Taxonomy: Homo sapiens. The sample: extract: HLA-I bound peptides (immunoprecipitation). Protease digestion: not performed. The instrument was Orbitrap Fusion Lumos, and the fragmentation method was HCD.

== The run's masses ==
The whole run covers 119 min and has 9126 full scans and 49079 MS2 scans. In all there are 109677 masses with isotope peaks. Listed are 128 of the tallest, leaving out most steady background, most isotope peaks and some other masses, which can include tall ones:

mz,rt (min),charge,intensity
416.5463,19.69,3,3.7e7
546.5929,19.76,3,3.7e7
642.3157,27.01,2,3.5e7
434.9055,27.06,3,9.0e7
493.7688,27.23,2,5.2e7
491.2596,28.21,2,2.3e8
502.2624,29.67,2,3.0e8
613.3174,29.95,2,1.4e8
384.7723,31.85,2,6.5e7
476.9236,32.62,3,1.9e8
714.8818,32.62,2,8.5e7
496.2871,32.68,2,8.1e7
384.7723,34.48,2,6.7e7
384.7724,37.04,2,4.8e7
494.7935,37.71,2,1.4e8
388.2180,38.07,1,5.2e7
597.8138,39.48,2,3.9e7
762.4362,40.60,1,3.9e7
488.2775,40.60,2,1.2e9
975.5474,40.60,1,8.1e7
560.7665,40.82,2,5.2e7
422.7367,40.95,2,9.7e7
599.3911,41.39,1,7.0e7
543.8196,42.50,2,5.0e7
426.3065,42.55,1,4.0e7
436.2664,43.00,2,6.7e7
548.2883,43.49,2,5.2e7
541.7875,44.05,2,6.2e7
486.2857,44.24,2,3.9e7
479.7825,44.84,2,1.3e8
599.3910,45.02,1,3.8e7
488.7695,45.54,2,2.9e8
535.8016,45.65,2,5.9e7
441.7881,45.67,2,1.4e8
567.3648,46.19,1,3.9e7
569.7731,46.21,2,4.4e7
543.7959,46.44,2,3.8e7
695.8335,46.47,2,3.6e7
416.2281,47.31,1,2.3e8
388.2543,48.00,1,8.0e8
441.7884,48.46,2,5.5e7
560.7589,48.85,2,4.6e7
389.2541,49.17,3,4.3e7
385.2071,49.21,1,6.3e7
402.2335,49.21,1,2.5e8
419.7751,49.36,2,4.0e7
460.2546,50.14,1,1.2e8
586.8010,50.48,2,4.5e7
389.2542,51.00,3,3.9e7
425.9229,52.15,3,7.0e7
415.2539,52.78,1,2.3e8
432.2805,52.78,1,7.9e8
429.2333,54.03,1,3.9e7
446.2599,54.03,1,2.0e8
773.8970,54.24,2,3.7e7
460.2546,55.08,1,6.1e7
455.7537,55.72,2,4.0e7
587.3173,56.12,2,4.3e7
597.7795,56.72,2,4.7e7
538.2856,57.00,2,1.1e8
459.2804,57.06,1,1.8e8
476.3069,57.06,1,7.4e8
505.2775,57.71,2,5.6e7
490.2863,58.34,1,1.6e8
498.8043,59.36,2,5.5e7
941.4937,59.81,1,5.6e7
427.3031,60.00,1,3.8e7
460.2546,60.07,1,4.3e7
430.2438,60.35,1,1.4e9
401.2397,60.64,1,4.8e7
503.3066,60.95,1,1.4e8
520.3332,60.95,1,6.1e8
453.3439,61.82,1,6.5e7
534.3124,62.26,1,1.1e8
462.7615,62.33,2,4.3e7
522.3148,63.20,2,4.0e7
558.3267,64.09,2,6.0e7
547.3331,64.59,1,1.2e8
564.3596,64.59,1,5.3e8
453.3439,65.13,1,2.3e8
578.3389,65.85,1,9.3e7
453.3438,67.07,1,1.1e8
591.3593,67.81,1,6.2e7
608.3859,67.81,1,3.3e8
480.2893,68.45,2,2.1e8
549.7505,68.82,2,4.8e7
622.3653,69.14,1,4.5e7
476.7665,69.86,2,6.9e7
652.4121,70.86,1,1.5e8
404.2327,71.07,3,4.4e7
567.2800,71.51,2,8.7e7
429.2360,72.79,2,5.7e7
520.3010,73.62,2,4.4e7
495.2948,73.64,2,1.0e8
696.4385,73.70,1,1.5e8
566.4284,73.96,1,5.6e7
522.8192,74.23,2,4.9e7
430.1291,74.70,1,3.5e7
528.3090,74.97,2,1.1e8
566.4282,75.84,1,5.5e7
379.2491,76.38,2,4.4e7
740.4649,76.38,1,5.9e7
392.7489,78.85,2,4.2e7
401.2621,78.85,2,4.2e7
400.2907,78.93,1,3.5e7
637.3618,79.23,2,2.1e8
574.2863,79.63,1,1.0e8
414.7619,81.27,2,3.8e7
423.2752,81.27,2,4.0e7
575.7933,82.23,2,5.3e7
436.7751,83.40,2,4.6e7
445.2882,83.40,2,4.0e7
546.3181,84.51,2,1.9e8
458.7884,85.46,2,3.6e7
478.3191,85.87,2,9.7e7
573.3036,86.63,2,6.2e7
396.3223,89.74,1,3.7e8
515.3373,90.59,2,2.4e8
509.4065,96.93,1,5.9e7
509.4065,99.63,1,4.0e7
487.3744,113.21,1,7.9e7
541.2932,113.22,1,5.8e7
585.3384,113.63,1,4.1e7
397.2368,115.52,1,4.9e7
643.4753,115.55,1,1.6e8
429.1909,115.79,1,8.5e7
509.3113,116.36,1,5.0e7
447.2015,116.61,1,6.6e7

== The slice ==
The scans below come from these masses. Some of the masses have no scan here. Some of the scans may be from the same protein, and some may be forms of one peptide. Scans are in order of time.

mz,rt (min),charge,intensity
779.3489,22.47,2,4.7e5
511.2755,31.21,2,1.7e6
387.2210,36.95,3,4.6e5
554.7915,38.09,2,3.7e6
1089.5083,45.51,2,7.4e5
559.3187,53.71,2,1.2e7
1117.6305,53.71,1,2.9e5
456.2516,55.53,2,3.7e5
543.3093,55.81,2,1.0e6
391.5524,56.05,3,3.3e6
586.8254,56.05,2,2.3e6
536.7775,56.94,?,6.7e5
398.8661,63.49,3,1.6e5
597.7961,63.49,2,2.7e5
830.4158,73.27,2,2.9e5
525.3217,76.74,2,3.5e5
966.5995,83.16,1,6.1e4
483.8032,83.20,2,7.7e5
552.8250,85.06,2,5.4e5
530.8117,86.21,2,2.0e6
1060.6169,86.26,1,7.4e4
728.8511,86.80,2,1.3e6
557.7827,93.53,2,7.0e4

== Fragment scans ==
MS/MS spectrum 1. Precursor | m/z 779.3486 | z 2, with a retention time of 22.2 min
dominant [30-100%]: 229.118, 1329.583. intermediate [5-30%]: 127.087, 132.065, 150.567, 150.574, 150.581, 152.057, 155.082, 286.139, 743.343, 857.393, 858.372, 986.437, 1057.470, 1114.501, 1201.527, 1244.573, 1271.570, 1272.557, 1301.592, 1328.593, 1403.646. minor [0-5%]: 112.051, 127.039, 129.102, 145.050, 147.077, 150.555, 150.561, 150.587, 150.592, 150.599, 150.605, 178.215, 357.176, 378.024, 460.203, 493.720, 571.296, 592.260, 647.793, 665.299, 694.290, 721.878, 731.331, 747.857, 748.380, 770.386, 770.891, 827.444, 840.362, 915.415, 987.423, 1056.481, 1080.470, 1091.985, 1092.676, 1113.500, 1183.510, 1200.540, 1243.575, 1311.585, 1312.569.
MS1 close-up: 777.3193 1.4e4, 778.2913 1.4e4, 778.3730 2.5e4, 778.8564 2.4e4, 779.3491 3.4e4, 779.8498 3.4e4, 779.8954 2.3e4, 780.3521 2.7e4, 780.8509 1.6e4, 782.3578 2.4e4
Interpretation: unidentified

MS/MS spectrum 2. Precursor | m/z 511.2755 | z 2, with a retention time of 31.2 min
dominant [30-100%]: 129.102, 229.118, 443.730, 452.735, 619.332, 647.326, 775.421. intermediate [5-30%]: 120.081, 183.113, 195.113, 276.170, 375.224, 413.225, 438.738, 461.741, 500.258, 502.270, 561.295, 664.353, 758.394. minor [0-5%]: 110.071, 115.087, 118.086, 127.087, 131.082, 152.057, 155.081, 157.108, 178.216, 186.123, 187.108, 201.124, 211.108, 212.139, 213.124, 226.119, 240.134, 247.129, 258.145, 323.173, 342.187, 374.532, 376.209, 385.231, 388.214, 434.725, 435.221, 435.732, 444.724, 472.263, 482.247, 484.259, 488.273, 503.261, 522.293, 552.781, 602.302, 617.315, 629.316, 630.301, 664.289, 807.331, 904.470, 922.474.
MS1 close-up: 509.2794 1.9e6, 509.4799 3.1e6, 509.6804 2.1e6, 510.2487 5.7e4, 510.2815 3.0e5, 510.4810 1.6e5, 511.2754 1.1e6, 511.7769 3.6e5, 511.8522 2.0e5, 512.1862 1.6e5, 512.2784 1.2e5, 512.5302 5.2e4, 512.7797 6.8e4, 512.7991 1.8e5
Interpretation: RNAASFKEV
P(correct): 0.99
Other contenders: none in contention
From: Perilipin-2 (PLIN2, Q99541)
Ion assignments: {"y1": 118.086, "immonium F": 120.081, "y2-H2O": 229.118, "internal KE-H2O": 240.134, "y2": 247.129, "internal KE": 258.145, "internal FK": 276.170, "b3": 342.187, "y3": 375.224, "a4": 385.231, "b7²⁺": 388.214, "b4": 413.225, "b8-H2O²⁺": 443.730, "b8²⁺": 452.735, "a5": 472.263, "b5-H2O": 482.247, "b5": 500.258, "precursor-H2O²⁺": 502.270, "y4": 522.293, "a6": 619.332, "b6-H2O": 629.316, "b6-NH3": 630.301, "b6": 647.326, "b7-NH3": 758.394, "b7": 775.421, "b8": 904.470}

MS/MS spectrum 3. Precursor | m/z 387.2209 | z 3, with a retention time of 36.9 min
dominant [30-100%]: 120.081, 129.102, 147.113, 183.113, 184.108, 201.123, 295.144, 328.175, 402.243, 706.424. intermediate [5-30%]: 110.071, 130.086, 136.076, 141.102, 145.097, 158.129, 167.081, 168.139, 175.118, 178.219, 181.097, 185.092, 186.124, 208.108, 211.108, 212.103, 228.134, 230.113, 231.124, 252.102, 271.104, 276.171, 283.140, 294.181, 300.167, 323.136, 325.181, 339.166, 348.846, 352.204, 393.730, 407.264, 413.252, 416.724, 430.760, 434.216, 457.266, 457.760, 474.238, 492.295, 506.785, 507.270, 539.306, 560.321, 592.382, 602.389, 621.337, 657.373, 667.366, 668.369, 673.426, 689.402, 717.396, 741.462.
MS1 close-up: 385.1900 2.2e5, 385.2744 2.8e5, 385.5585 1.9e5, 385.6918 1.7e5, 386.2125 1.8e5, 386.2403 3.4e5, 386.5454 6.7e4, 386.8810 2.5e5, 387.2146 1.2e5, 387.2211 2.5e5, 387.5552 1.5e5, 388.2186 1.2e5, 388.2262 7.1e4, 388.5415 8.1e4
Interpretation: EVQPNGKIFK
P(correct): 0.99
Other contenders: none in contention
From: Fatty acid CoA ligase Acsl3 (ACSL3, O95573)
Ion assignments: {"immonium F": 120.081, "y1-H2O": 129.102, "y1-NH3": 130.086, "y1": 147.113, "a2": 201.123, "b2-H2O": 211.108, "y2-H2O": 276.171, "y2": 294.181, "internal NGK": 300.167, "b3-H2O": 339.166, "y7-NH3²⁺": 393.730, "y7²⁺": 402.243, "y3": 407.264, "internal NGKI": 413.252, "y8-NH3²⁺": 457.760, "b9²⁺": 507.270, "y5": 592.382, "internal PNGKIF": 657.373, "y6-NH3": 689.402, "y6": 706.424}

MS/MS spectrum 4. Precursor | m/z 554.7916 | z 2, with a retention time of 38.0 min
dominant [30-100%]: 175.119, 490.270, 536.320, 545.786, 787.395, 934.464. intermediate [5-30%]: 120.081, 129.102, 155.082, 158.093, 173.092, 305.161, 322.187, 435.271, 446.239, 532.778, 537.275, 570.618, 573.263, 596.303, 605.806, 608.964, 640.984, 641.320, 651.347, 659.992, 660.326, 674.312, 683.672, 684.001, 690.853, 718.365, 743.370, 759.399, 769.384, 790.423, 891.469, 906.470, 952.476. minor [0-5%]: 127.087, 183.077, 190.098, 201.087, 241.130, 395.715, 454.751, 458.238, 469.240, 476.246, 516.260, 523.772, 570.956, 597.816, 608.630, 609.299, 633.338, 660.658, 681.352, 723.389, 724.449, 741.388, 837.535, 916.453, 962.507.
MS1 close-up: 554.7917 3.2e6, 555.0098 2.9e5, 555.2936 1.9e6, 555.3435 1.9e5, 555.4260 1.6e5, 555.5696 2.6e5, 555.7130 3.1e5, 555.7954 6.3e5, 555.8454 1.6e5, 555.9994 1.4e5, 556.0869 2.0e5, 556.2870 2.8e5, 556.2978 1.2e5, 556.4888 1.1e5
Interpretation: EATRDTIFR
P(correct): 0.99
Other contenders: none in contention
From: Cytochrome P450 2E1 (CYP2E1, P05181)
Ion assignments: {"immonium F": 120.081, "y1-NH3": 158.093, "a2": 173.092, "y1": 175.119, "b2-H2O": 183.077, "b2": 201.087, "y2-NH3": 305.161, "y2": 322.187, "y6-NH3²⁺": 395.715, "y3": 435.271, "y7-NH3²⁺": 446.239, "y7²⁺": 454.751, "b4": 458.238, "y8²⁺": 490.270, "y4": 536.320, "precursor-H2O²⁺": 545.786, "b5": 573.263, "y5-H2O": 633.338, "y5": 651.347, "b6": 674.312, "a7": 759.399, "b7-H2O": 769.384, "b7": 787.395, "y6-NH3": 790.423, "y7-NH3": 891.469, "a8": 906.470, "b8-H2O": 916.453, "b8": 934.464, "y8-NH3": 962.507}

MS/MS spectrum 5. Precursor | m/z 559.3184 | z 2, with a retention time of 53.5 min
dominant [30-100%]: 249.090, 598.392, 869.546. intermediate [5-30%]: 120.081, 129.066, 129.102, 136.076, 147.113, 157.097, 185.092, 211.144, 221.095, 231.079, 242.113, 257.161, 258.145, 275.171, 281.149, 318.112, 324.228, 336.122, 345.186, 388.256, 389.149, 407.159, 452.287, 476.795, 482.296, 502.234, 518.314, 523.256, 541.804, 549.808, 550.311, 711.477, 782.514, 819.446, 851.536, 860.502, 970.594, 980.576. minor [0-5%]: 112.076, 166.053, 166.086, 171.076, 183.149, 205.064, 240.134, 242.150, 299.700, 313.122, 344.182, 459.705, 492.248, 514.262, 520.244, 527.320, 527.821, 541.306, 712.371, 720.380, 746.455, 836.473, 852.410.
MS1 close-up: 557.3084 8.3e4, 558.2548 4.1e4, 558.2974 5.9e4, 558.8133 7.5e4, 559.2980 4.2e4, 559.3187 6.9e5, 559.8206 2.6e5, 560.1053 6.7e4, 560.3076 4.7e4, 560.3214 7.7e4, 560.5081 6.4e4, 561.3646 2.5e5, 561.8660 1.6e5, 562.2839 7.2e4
Interpretation: M[Oxidation]TSALPIIQK
P(correct): 0.99
Other contenders: none in contention
From: Perilipin-2 (PLIN2, Q99541)
Ion assignments: {"y1-H2O": 129.102, "y1": 147.113, "internal LP-CO": 183.149, "b2-CH4SO": 185.092, "internal LP": 211.144, "a2": 221.095, "b2-H2O": 231.079, "internal IQ": 242.150, "b2": 249.090, "y2-H2O": 257.161, "y2-NH3": 258.145, "y2": 275.171, "y5²⁺": 299.700, "b3-H2O": 318.112, "internal LPI": 324.228, "b3": 336.122, "y3": 388.256, "b4-H2O": 389.149, "b4": 407.159, "internal PIIQ": 452.287, "y9-H2O²⁺": 476.795, "a5": 492.248, "b5-H2O": 502.234, "b5": 520.244, "precursor-CH4SO²⁺": 527.320, "precursor-CH4SO²⁺ 13C": 527.821, "precursor-H2O²⁺": 550.311, "y5": 598.392, "y6": 711.477, "b7-H2O": 712.371, "y7": 782.514, "y8-H2O": 851.536, "y8": 869.546, "y9": 970.594}

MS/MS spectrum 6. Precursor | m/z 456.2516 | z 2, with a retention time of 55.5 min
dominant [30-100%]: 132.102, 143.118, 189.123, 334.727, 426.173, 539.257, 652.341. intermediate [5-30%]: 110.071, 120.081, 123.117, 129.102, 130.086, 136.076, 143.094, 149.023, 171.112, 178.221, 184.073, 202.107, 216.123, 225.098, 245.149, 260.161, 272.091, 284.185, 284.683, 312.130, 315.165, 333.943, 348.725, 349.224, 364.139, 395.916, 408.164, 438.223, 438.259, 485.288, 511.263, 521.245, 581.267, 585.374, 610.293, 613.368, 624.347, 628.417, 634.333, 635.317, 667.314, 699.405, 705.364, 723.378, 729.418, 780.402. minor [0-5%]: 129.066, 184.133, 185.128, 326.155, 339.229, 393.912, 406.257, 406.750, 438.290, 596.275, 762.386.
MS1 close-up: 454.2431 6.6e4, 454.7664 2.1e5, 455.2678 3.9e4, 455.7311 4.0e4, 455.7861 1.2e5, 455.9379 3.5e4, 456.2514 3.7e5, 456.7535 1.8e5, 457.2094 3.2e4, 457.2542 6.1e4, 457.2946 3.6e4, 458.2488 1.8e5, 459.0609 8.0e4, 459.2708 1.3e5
Interpretation: SHSNIIAGI
P(correct): 0.99
Other contenders: none in contention
From: Fatty acid CoA ligase Acsl3 (ACSL3, O95573)
Ion assignments: {"immonium H": 110.071, "internal AG": 129.066, "y1": 132.102, "y2-H2O": 171.112, "internal IA": 185.128, "y2": 189.123, "b2": 225.098, "y3": 260.161, "b3": 312.130, "internal SNI": 315.165, "b4-H2O": 408.164, "b4": 426.173, "a5": 511.263, "b5-H2O": 521.245, "b5": 539.257, "a6": 624.347, "b6-H2O": 634.333, "b6-NH3": 635.317, "b6": 652.341, "b7-H2O": 705.364, "b7": 723.378, "b8-H2O": 762.386, "b8": 780.402}

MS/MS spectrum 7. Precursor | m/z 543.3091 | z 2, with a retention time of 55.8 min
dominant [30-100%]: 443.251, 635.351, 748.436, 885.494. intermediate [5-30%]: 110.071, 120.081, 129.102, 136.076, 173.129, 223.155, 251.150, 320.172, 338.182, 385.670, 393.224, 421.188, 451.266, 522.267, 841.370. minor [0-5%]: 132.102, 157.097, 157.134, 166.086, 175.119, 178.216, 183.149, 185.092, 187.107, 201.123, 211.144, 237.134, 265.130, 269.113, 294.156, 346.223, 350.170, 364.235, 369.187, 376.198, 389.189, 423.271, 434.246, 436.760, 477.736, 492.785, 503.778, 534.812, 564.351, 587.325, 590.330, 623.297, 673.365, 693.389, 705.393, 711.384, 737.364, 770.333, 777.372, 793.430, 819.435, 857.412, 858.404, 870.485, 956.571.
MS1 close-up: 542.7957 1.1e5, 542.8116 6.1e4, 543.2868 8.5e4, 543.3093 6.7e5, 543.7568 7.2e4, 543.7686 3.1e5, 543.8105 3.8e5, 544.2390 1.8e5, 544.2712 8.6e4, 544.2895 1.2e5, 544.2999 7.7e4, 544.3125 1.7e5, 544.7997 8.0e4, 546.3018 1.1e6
Interpretation: TVHLIEFAR
P(correct): 0.99
Other contenders: none in contention
From: Perilipin-2 (PLIN2, Q99541)
Ion assignments: {"immonium H": 110.071, "immonium F": 120.081, "a2": 173.129, "y1": 175.119, "b2": 201.123, "internal HL-CO": 223.155, "internal VH": 237.134, "internal HL": 251.150, "b3-H2O": 320.172, "b3": 338.182, "internal HLI": 364.235, "y3-NH3": 376.198, "y3": 393.224, "a4": 423.271, "y7-H2O²⁺": 434.246, "y7²⁺": 443.251, "b4": 451.266, "y8²⁺": 492.785, "y4": 522.267, "b5": 564.351, "y5": 635.351, "b6": 693.389, "y6": 748.436, "y7": 885.494}

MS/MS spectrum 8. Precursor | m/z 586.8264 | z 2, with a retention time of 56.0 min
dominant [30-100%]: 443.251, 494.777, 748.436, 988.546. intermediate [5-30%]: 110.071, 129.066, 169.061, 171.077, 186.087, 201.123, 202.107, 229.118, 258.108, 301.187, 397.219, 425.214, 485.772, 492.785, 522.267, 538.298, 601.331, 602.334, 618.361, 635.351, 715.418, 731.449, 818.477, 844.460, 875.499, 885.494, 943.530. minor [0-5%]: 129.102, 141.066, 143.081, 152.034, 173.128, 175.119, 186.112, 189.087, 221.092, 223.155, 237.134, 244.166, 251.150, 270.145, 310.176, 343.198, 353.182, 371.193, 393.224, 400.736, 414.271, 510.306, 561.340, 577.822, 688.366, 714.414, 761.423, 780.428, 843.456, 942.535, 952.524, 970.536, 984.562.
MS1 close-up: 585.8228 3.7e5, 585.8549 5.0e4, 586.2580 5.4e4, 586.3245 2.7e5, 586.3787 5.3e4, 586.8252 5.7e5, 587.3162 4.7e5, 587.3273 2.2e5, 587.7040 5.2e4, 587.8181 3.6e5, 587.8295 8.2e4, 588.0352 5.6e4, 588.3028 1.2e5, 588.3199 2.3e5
Against scan 7, the neutral mass is about 87.03 Da heavier. The peaks in common include scan 7's y1, y3, y4, y5, y6, y7, y7²⁺ and y8²⁺. Moved by the same mass: that scan's b3 to 425.214 (b4 here), b4 to 538.298 (b5 here), b6 to 780.428 (b7 here).
Interpretation: STVHLIEFAR
P(correct): 0.99
Other contenders: none in contention
From: Perilipin-2 (PLIN2, Q99541)
Ion assignments: {"immonium H": 110.071, "b2-H2O": 171.077, "y1": 175.119, "b2": 189.087, "b3-H2O": 270.145, "y3": 393.224, "a4": 397.219, "b4": 425.214, "y7²⁺": 443.251, "y8²⁺": 492.785, "a5": 510.306, "y4": 522.267, "b5": 538.298, "precursor-H2O²⁺": 577.822, "y5": 635.351, "y6": 748.436, "b7": 780.428, "y7": 885.494, "y8": 984.562}

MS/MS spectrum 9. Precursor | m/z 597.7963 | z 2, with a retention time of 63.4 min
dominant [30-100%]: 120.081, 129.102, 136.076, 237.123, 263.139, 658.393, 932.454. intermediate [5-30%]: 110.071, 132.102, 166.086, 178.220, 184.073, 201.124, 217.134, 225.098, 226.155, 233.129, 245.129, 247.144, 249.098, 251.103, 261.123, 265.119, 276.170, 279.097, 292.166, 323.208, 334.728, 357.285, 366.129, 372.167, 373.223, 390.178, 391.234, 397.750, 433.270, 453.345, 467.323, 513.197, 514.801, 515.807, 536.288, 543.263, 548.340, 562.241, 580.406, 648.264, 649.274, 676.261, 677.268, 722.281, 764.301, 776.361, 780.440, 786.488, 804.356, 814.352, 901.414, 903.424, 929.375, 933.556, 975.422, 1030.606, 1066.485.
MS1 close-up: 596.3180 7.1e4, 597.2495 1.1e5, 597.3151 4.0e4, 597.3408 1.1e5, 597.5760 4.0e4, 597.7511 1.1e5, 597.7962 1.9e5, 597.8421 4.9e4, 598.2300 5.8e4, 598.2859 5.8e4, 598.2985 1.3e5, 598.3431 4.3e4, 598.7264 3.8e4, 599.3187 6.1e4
Interpretation: KYSDYFKPF
P(correct): 0.99
Other contenders: none in contention
From: Cytochrome P450 2E1 (CYP2E1, P05181)
Ion assignments: {"immonium F": 120.081, "immonium Y": 136.076, "y1": 166.086, "y2-H2O": 245.129, "y2": 263.139, "b2": 292.166, "internal YSD": 366.129, "y3-H2O": 373.223, "y3": 391.234, "internal SDYF": 513.197, "a6": 776.361, "b6": 804.356, "y7": 903.424, "b7": 932.454, "y8": 1066.485}
Likely interfering peptide: YPFKPPKVAF [z=2] - y2 237.123, b2 261.123, b4 536.288, y6 658.393, y7 786.488, y8 933.556, y9 1030.606

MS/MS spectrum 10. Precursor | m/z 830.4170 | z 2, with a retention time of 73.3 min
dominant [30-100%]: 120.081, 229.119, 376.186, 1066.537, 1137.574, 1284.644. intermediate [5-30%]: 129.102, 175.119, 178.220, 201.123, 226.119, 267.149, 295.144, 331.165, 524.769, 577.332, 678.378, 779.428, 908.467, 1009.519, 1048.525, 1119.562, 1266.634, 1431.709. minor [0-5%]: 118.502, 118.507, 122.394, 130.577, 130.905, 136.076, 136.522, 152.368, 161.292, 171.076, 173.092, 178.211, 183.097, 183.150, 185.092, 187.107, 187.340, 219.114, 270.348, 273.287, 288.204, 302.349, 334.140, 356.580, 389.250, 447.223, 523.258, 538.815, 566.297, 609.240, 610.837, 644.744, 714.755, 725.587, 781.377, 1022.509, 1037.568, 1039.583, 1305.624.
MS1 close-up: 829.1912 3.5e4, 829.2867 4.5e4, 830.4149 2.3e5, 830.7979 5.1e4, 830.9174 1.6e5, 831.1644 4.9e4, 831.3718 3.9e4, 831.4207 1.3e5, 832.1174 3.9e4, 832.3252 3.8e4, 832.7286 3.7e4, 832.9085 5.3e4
Interpretation: DLFFAGTETTSTTLR
P(correct): 0.99
Other contenders: none in contention
From: Cytochrome P450 2E1 (CYP2E1, P05181) (or a close relative)
Ion assignments: {"immonium F": 120.081, "y1": 175.119, "a2": 201.123, "internal FA": 219.114, "b2": 229.119, "internal FF-CO": 267.149, "y2": 288.204, "internal FF": 295.144, "b3": 376.186, "y3": 389.250, "b4": 523.258, "y10-H2O²⁺": 524.769, "y5": 577.332, "y6": 678.378, "y7": 779.428, "y8": 908.467, "y9": 1009.519, "y10-H2O": 1048.525, "y10": 1066.537, "y11-H2O": 1119.562, "y11": 1137.574, "y12-H2O": 1266.634, "y12": 1284.644, "y13": 1431.709}

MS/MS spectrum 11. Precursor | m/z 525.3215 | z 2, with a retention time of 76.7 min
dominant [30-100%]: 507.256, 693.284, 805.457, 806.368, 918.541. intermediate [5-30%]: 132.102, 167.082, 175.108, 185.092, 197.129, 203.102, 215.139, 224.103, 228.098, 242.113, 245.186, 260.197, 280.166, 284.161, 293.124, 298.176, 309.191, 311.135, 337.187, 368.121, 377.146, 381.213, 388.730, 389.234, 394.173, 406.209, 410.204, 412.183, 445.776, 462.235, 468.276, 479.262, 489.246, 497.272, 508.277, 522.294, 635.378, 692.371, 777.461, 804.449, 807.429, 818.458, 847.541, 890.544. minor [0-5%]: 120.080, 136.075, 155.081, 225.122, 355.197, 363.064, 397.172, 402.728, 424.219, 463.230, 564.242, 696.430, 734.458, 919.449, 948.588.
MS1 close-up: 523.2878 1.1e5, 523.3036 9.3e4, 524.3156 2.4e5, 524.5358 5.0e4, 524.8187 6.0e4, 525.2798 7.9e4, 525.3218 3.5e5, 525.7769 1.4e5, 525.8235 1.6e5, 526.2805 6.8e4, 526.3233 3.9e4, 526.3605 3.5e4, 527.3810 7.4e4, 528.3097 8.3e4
Interpretation: TTLRYGLLL
P(correct): 0.50
Other contenders: TTLRYGLLI (confidence 0.50)
The I/L forms fit the peaks equally well.
From: Cytochrome P450 2E1 (CYP2E1, P05181) (or a close relative)
Ion assignments for the leading candidate: {"y1": 132.102, "immonium Y": 136.075, "a2": 175.108, "b2-H2O": 185.092, "b2": 203.102, "y2": 245.186, "b3-H2O": 298.176, "b6": 692.371, "y6": 734.458, "a7": 777.461, "b7": 805.457, "y7": 847.541, "a8": 890.544, "b8": 918.541, "y8": 948.588}

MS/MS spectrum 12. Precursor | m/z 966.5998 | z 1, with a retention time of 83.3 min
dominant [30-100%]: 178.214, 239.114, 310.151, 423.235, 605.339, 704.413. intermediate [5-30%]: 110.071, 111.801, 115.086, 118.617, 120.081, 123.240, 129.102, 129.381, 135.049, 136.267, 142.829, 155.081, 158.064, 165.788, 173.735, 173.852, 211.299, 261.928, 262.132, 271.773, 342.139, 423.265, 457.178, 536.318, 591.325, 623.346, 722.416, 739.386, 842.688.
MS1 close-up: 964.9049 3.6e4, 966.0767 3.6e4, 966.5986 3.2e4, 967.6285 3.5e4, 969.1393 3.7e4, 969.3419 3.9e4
Interpretation: THALLSVLL
P(correct): 0.99
Other contenders: none in contention
From: Ubiquitin carboxyl-terminal hydrolase BAP1 (BAP1, Q92560)
Ion assignments: {"immonium H": 110.071, "b2": 239.114, "b3": 310.151, "b4": 423.235, "b5": 536.318, "b6-H2O": 605.339, "b6": 623.346, "b7-H2O": 704.413, "b7": 722.416}

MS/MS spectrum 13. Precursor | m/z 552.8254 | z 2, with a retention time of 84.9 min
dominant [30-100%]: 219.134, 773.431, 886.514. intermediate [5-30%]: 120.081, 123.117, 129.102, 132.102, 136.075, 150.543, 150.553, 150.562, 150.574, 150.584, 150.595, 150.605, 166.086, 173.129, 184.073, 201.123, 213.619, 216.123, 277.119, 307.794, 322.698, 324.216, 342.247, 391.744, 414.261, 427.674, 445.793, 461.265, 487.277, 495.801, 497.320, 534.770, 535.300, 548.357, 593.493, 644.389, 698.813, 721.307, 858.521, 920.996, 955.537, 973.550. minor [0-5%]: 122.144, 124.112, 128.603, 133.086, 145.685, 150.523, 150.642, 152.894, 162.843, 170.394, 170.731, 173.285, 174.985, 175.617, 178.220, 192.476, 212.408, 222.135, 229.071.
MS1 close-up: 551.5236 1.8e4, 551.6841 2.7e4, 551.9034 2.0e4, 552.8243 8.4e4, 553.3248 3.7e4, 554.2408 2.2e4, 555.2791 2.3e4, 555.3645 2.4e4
Interpretation: RVQLFEISL
P(correct): 0.95
Other contenders: none in contention
From: Arrestin domain-containing protein 1 (ARRDC1, Q8N5I2)
Ion assignments: {"immonium F": 120.081, "y1": 132.102, "y2-H2O": 201.123, "y2": 219.134, "internal FE": 277.119, "b5²⁺": 322.698, "y4": 461.265, "b8²⁺": 487.277, "b4": 497.320, "b5": 644.389, "b6": 773.431, "a7": 858.521, "b7": 886.514, "b8-H2O": 955.537, "b8": 973.550}

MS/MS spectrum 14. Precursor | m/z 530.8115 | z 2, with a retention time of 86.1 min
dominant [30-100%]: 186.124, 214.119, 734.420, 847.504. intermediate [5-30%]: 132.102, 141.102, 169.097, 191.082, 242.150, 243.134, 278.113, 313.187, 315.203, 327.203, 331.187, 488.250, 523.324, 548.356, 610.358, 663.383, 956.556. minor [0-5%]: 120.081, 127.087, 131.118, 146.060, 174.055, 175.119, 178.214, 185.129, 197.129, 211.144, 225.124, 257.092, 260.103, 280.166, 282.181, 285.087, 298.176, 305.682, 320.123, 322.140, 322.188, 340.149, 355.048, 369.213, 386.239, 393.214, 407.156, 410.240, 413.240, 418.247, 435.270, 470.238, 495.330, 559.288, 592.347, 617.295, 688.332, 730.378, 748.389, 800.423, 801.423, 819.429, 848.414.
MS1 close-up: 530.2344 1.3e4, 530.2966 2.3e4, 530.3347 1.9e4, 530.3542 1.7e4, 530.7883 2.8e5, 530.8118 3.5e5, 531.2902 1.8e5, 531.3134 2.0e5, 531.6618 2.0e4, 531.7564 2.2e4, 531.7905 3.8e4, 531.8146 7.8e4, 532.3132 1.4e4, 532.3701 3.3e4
Interpretation: NVIADILFR
P(correct): 0.99
Other contenders: none in contention
From: Cytochrome P450 2E1 (CYP2E1, P05181)
Ion assignments: {"immonium F": 120.081, "y1": 175.119, "internal IA": 185.129, "a2": 186.124, "b2": 214.119, "y2": 322.188, "b3": 327.203, "internal IADI": 413.240, "y3-NH3": 418.247, "y3": 435.270, "y4": 548.356, "y5": 663.383, "y6": 734.420, "y7": 847.504}

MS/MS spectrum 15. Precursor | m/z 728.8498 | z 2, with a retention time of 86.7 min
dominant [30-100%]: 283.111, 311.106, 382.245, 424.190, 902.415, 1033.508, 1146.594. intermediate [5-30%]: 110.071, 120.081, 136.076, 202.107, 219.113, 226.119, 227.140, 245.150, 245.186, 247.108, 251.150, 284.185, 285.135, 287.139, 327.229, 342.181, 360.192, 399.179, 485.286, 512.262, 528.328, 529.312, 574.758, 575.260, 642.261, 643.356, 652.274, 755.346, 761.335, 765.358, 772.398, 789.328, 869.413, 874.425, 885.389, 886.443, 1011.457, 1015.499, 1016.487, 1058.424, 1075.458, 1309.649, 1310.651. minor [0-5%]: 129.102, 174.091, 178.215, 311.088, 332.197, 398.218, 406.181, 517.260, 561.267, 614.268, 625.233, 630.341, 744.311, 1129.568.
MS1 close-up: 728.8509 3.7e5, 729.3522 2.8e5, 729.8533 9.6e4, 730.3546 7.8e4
Interpretation: M[Oxidation]YLFNENFHLL
P(correct): 0.99
Other contenders: none in contention
From: Cytochrome P450 2E1 (CYP2E1, P05181)
Ion assignments: {"immonium H": 110.071, "immonium F": 120.081, "immonium Y": 136.076, "y2": 245.186, "b2-CH4SO": 247.108, "internal HL": 251.150, "a2": 283.111, "internal FH": 285.135, "b2": 311.106, "b3-CH4SO": 360.192, "y3": 382.245, "internal FHL": 398.218, "internal NFH": 399.179, "b3-H2O": 406.181, "b3": 424.190, "internal NFHL": 512.262, "y8²⁺": 517.260, "y4": 529.312, "y5": 643.356, "y6": 772.398, "y7-NH3": 869.413, "y7": 886.443, "b8-CH4SO": 1011.457, "y8-H2O": 1015.499, "y8-NH3": 1016.487, "y8": 1033.508, "b8-NH3": 1058.424, "b8": 1075.458, "y9-NH3": 1129.568, "y9": 1146.594, "y10": 1309.649, "y10 13C": 1310.651}

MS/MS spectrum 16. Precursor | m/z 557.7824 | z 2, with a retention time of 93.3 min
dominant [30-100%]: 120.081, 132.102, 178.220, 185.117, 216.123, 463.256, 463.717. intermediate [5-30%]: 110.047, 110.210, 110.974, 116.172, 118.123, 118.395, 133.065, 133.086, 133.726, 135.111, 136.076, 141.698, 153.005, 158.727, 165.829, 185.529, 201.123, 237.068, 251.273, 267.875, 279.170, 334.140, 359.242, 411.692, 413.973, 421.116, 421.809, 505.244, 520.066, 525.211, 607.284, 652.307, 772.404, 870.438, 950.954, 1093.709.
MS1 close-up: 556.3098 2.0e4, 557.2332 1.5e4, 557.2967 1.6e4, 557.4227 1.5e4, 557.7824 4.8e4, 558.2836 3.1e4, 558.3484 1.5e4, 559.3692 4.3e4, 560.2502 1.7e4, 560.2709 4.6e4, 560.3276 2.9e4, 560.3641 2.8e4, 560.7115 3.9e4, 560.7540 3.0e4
Interpretation: LYNNFPSFL
P(correct): 0.80
Other contenders: something else (confidence 0.20)
From: Cytochrome P450 2E1 (CYP2E1, P05181), if the peptide is right
Ion assignments: {"immonium F": 120.081, "y1": 132.102, "immonium Y": 136.076, "y2": 279.170, "y4": 463.256, "b4": 505.244, "b5": 652.307}

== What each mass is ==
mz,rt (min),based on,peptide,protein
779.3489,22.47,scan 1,no label,-
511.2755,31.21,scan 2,RNAASFKEV,PLIN2
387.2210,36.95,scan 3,EVQPNGKIFK,ACSL3
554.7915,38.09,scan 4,EATRDTIFR,CYP2E1
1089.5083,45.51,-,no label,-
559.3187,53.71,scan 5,M[Oxidation]TSALPIIQK,PLIN2
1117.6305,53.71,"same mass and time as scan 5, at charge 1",M[Oxidation]TSALPIIQK,PLIN2
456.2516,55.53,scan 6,SHSNIIAGI,ACSL3
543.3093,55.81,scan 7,TVHLIEFAR,PLIN2
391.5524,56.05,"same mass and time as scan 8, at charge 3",STVHLIEFAR,PLIN2
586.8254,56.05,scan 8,STVHLIEFAR,PLIN2
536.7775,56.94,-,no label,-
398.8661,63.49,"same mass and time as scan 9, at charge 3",KYSDYFKPF,CYP2E1
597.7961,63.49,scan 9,KYSDYFKPF,CYP2E1
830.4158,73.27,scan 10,DLFFAGTETTSTTLR,CYP2E1 (or a close relative)
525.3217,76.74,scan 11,TTLRYGLLL (I or L uncertain),CYP2E1 (or a close relative)
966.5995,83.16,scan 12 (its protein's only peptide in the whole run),THALLSVLL,BAP1 (rests on one peptide)
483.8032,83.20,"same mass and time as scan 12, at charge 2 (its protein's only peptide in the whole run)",THALLSVLL,BAP1 (rests on one peptide)
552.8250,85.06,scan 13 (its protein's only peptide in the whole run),RVQLFEISL,ARRDC1 (rests on one peptide)
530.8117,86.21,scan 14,NVIADILFR,CYP2E1
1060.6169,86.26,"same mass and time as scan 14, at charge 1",NVIADILFR,CYP2E1
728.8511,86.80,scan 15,M[Oxidation]YLFNENFHLL,CYP2E1
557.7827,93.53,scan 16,LYNNFPSFL (uncertain),"CYP2E1, if the peptide is right"

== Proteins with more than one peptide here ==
- Scans 2, 5, 7 and 8: 4 peptides of Perilipin-2 (PLIN2, Q99541). These scans cover residues 62-71, 255-264 and 358-366 of its 437 residues.
- Scans 3 and 6: 2 peptides of Fatty acid CoA ligase Acsl3 (ACSL3, O95573). These scans cover residues 116-125 and 300-308 of its 720 residues.
- Scans 4, 9, 10, 11, 14 and 15: 6 peptides of Cytochrome P450 2E1 (CYP2E1, P05181). These scans cover residues 178-186, 200-210, 295-314, 371-379 and 422-430 of its 493 residues. 2 of the peptides could also come from a close relative. Scan 16 may belong here too.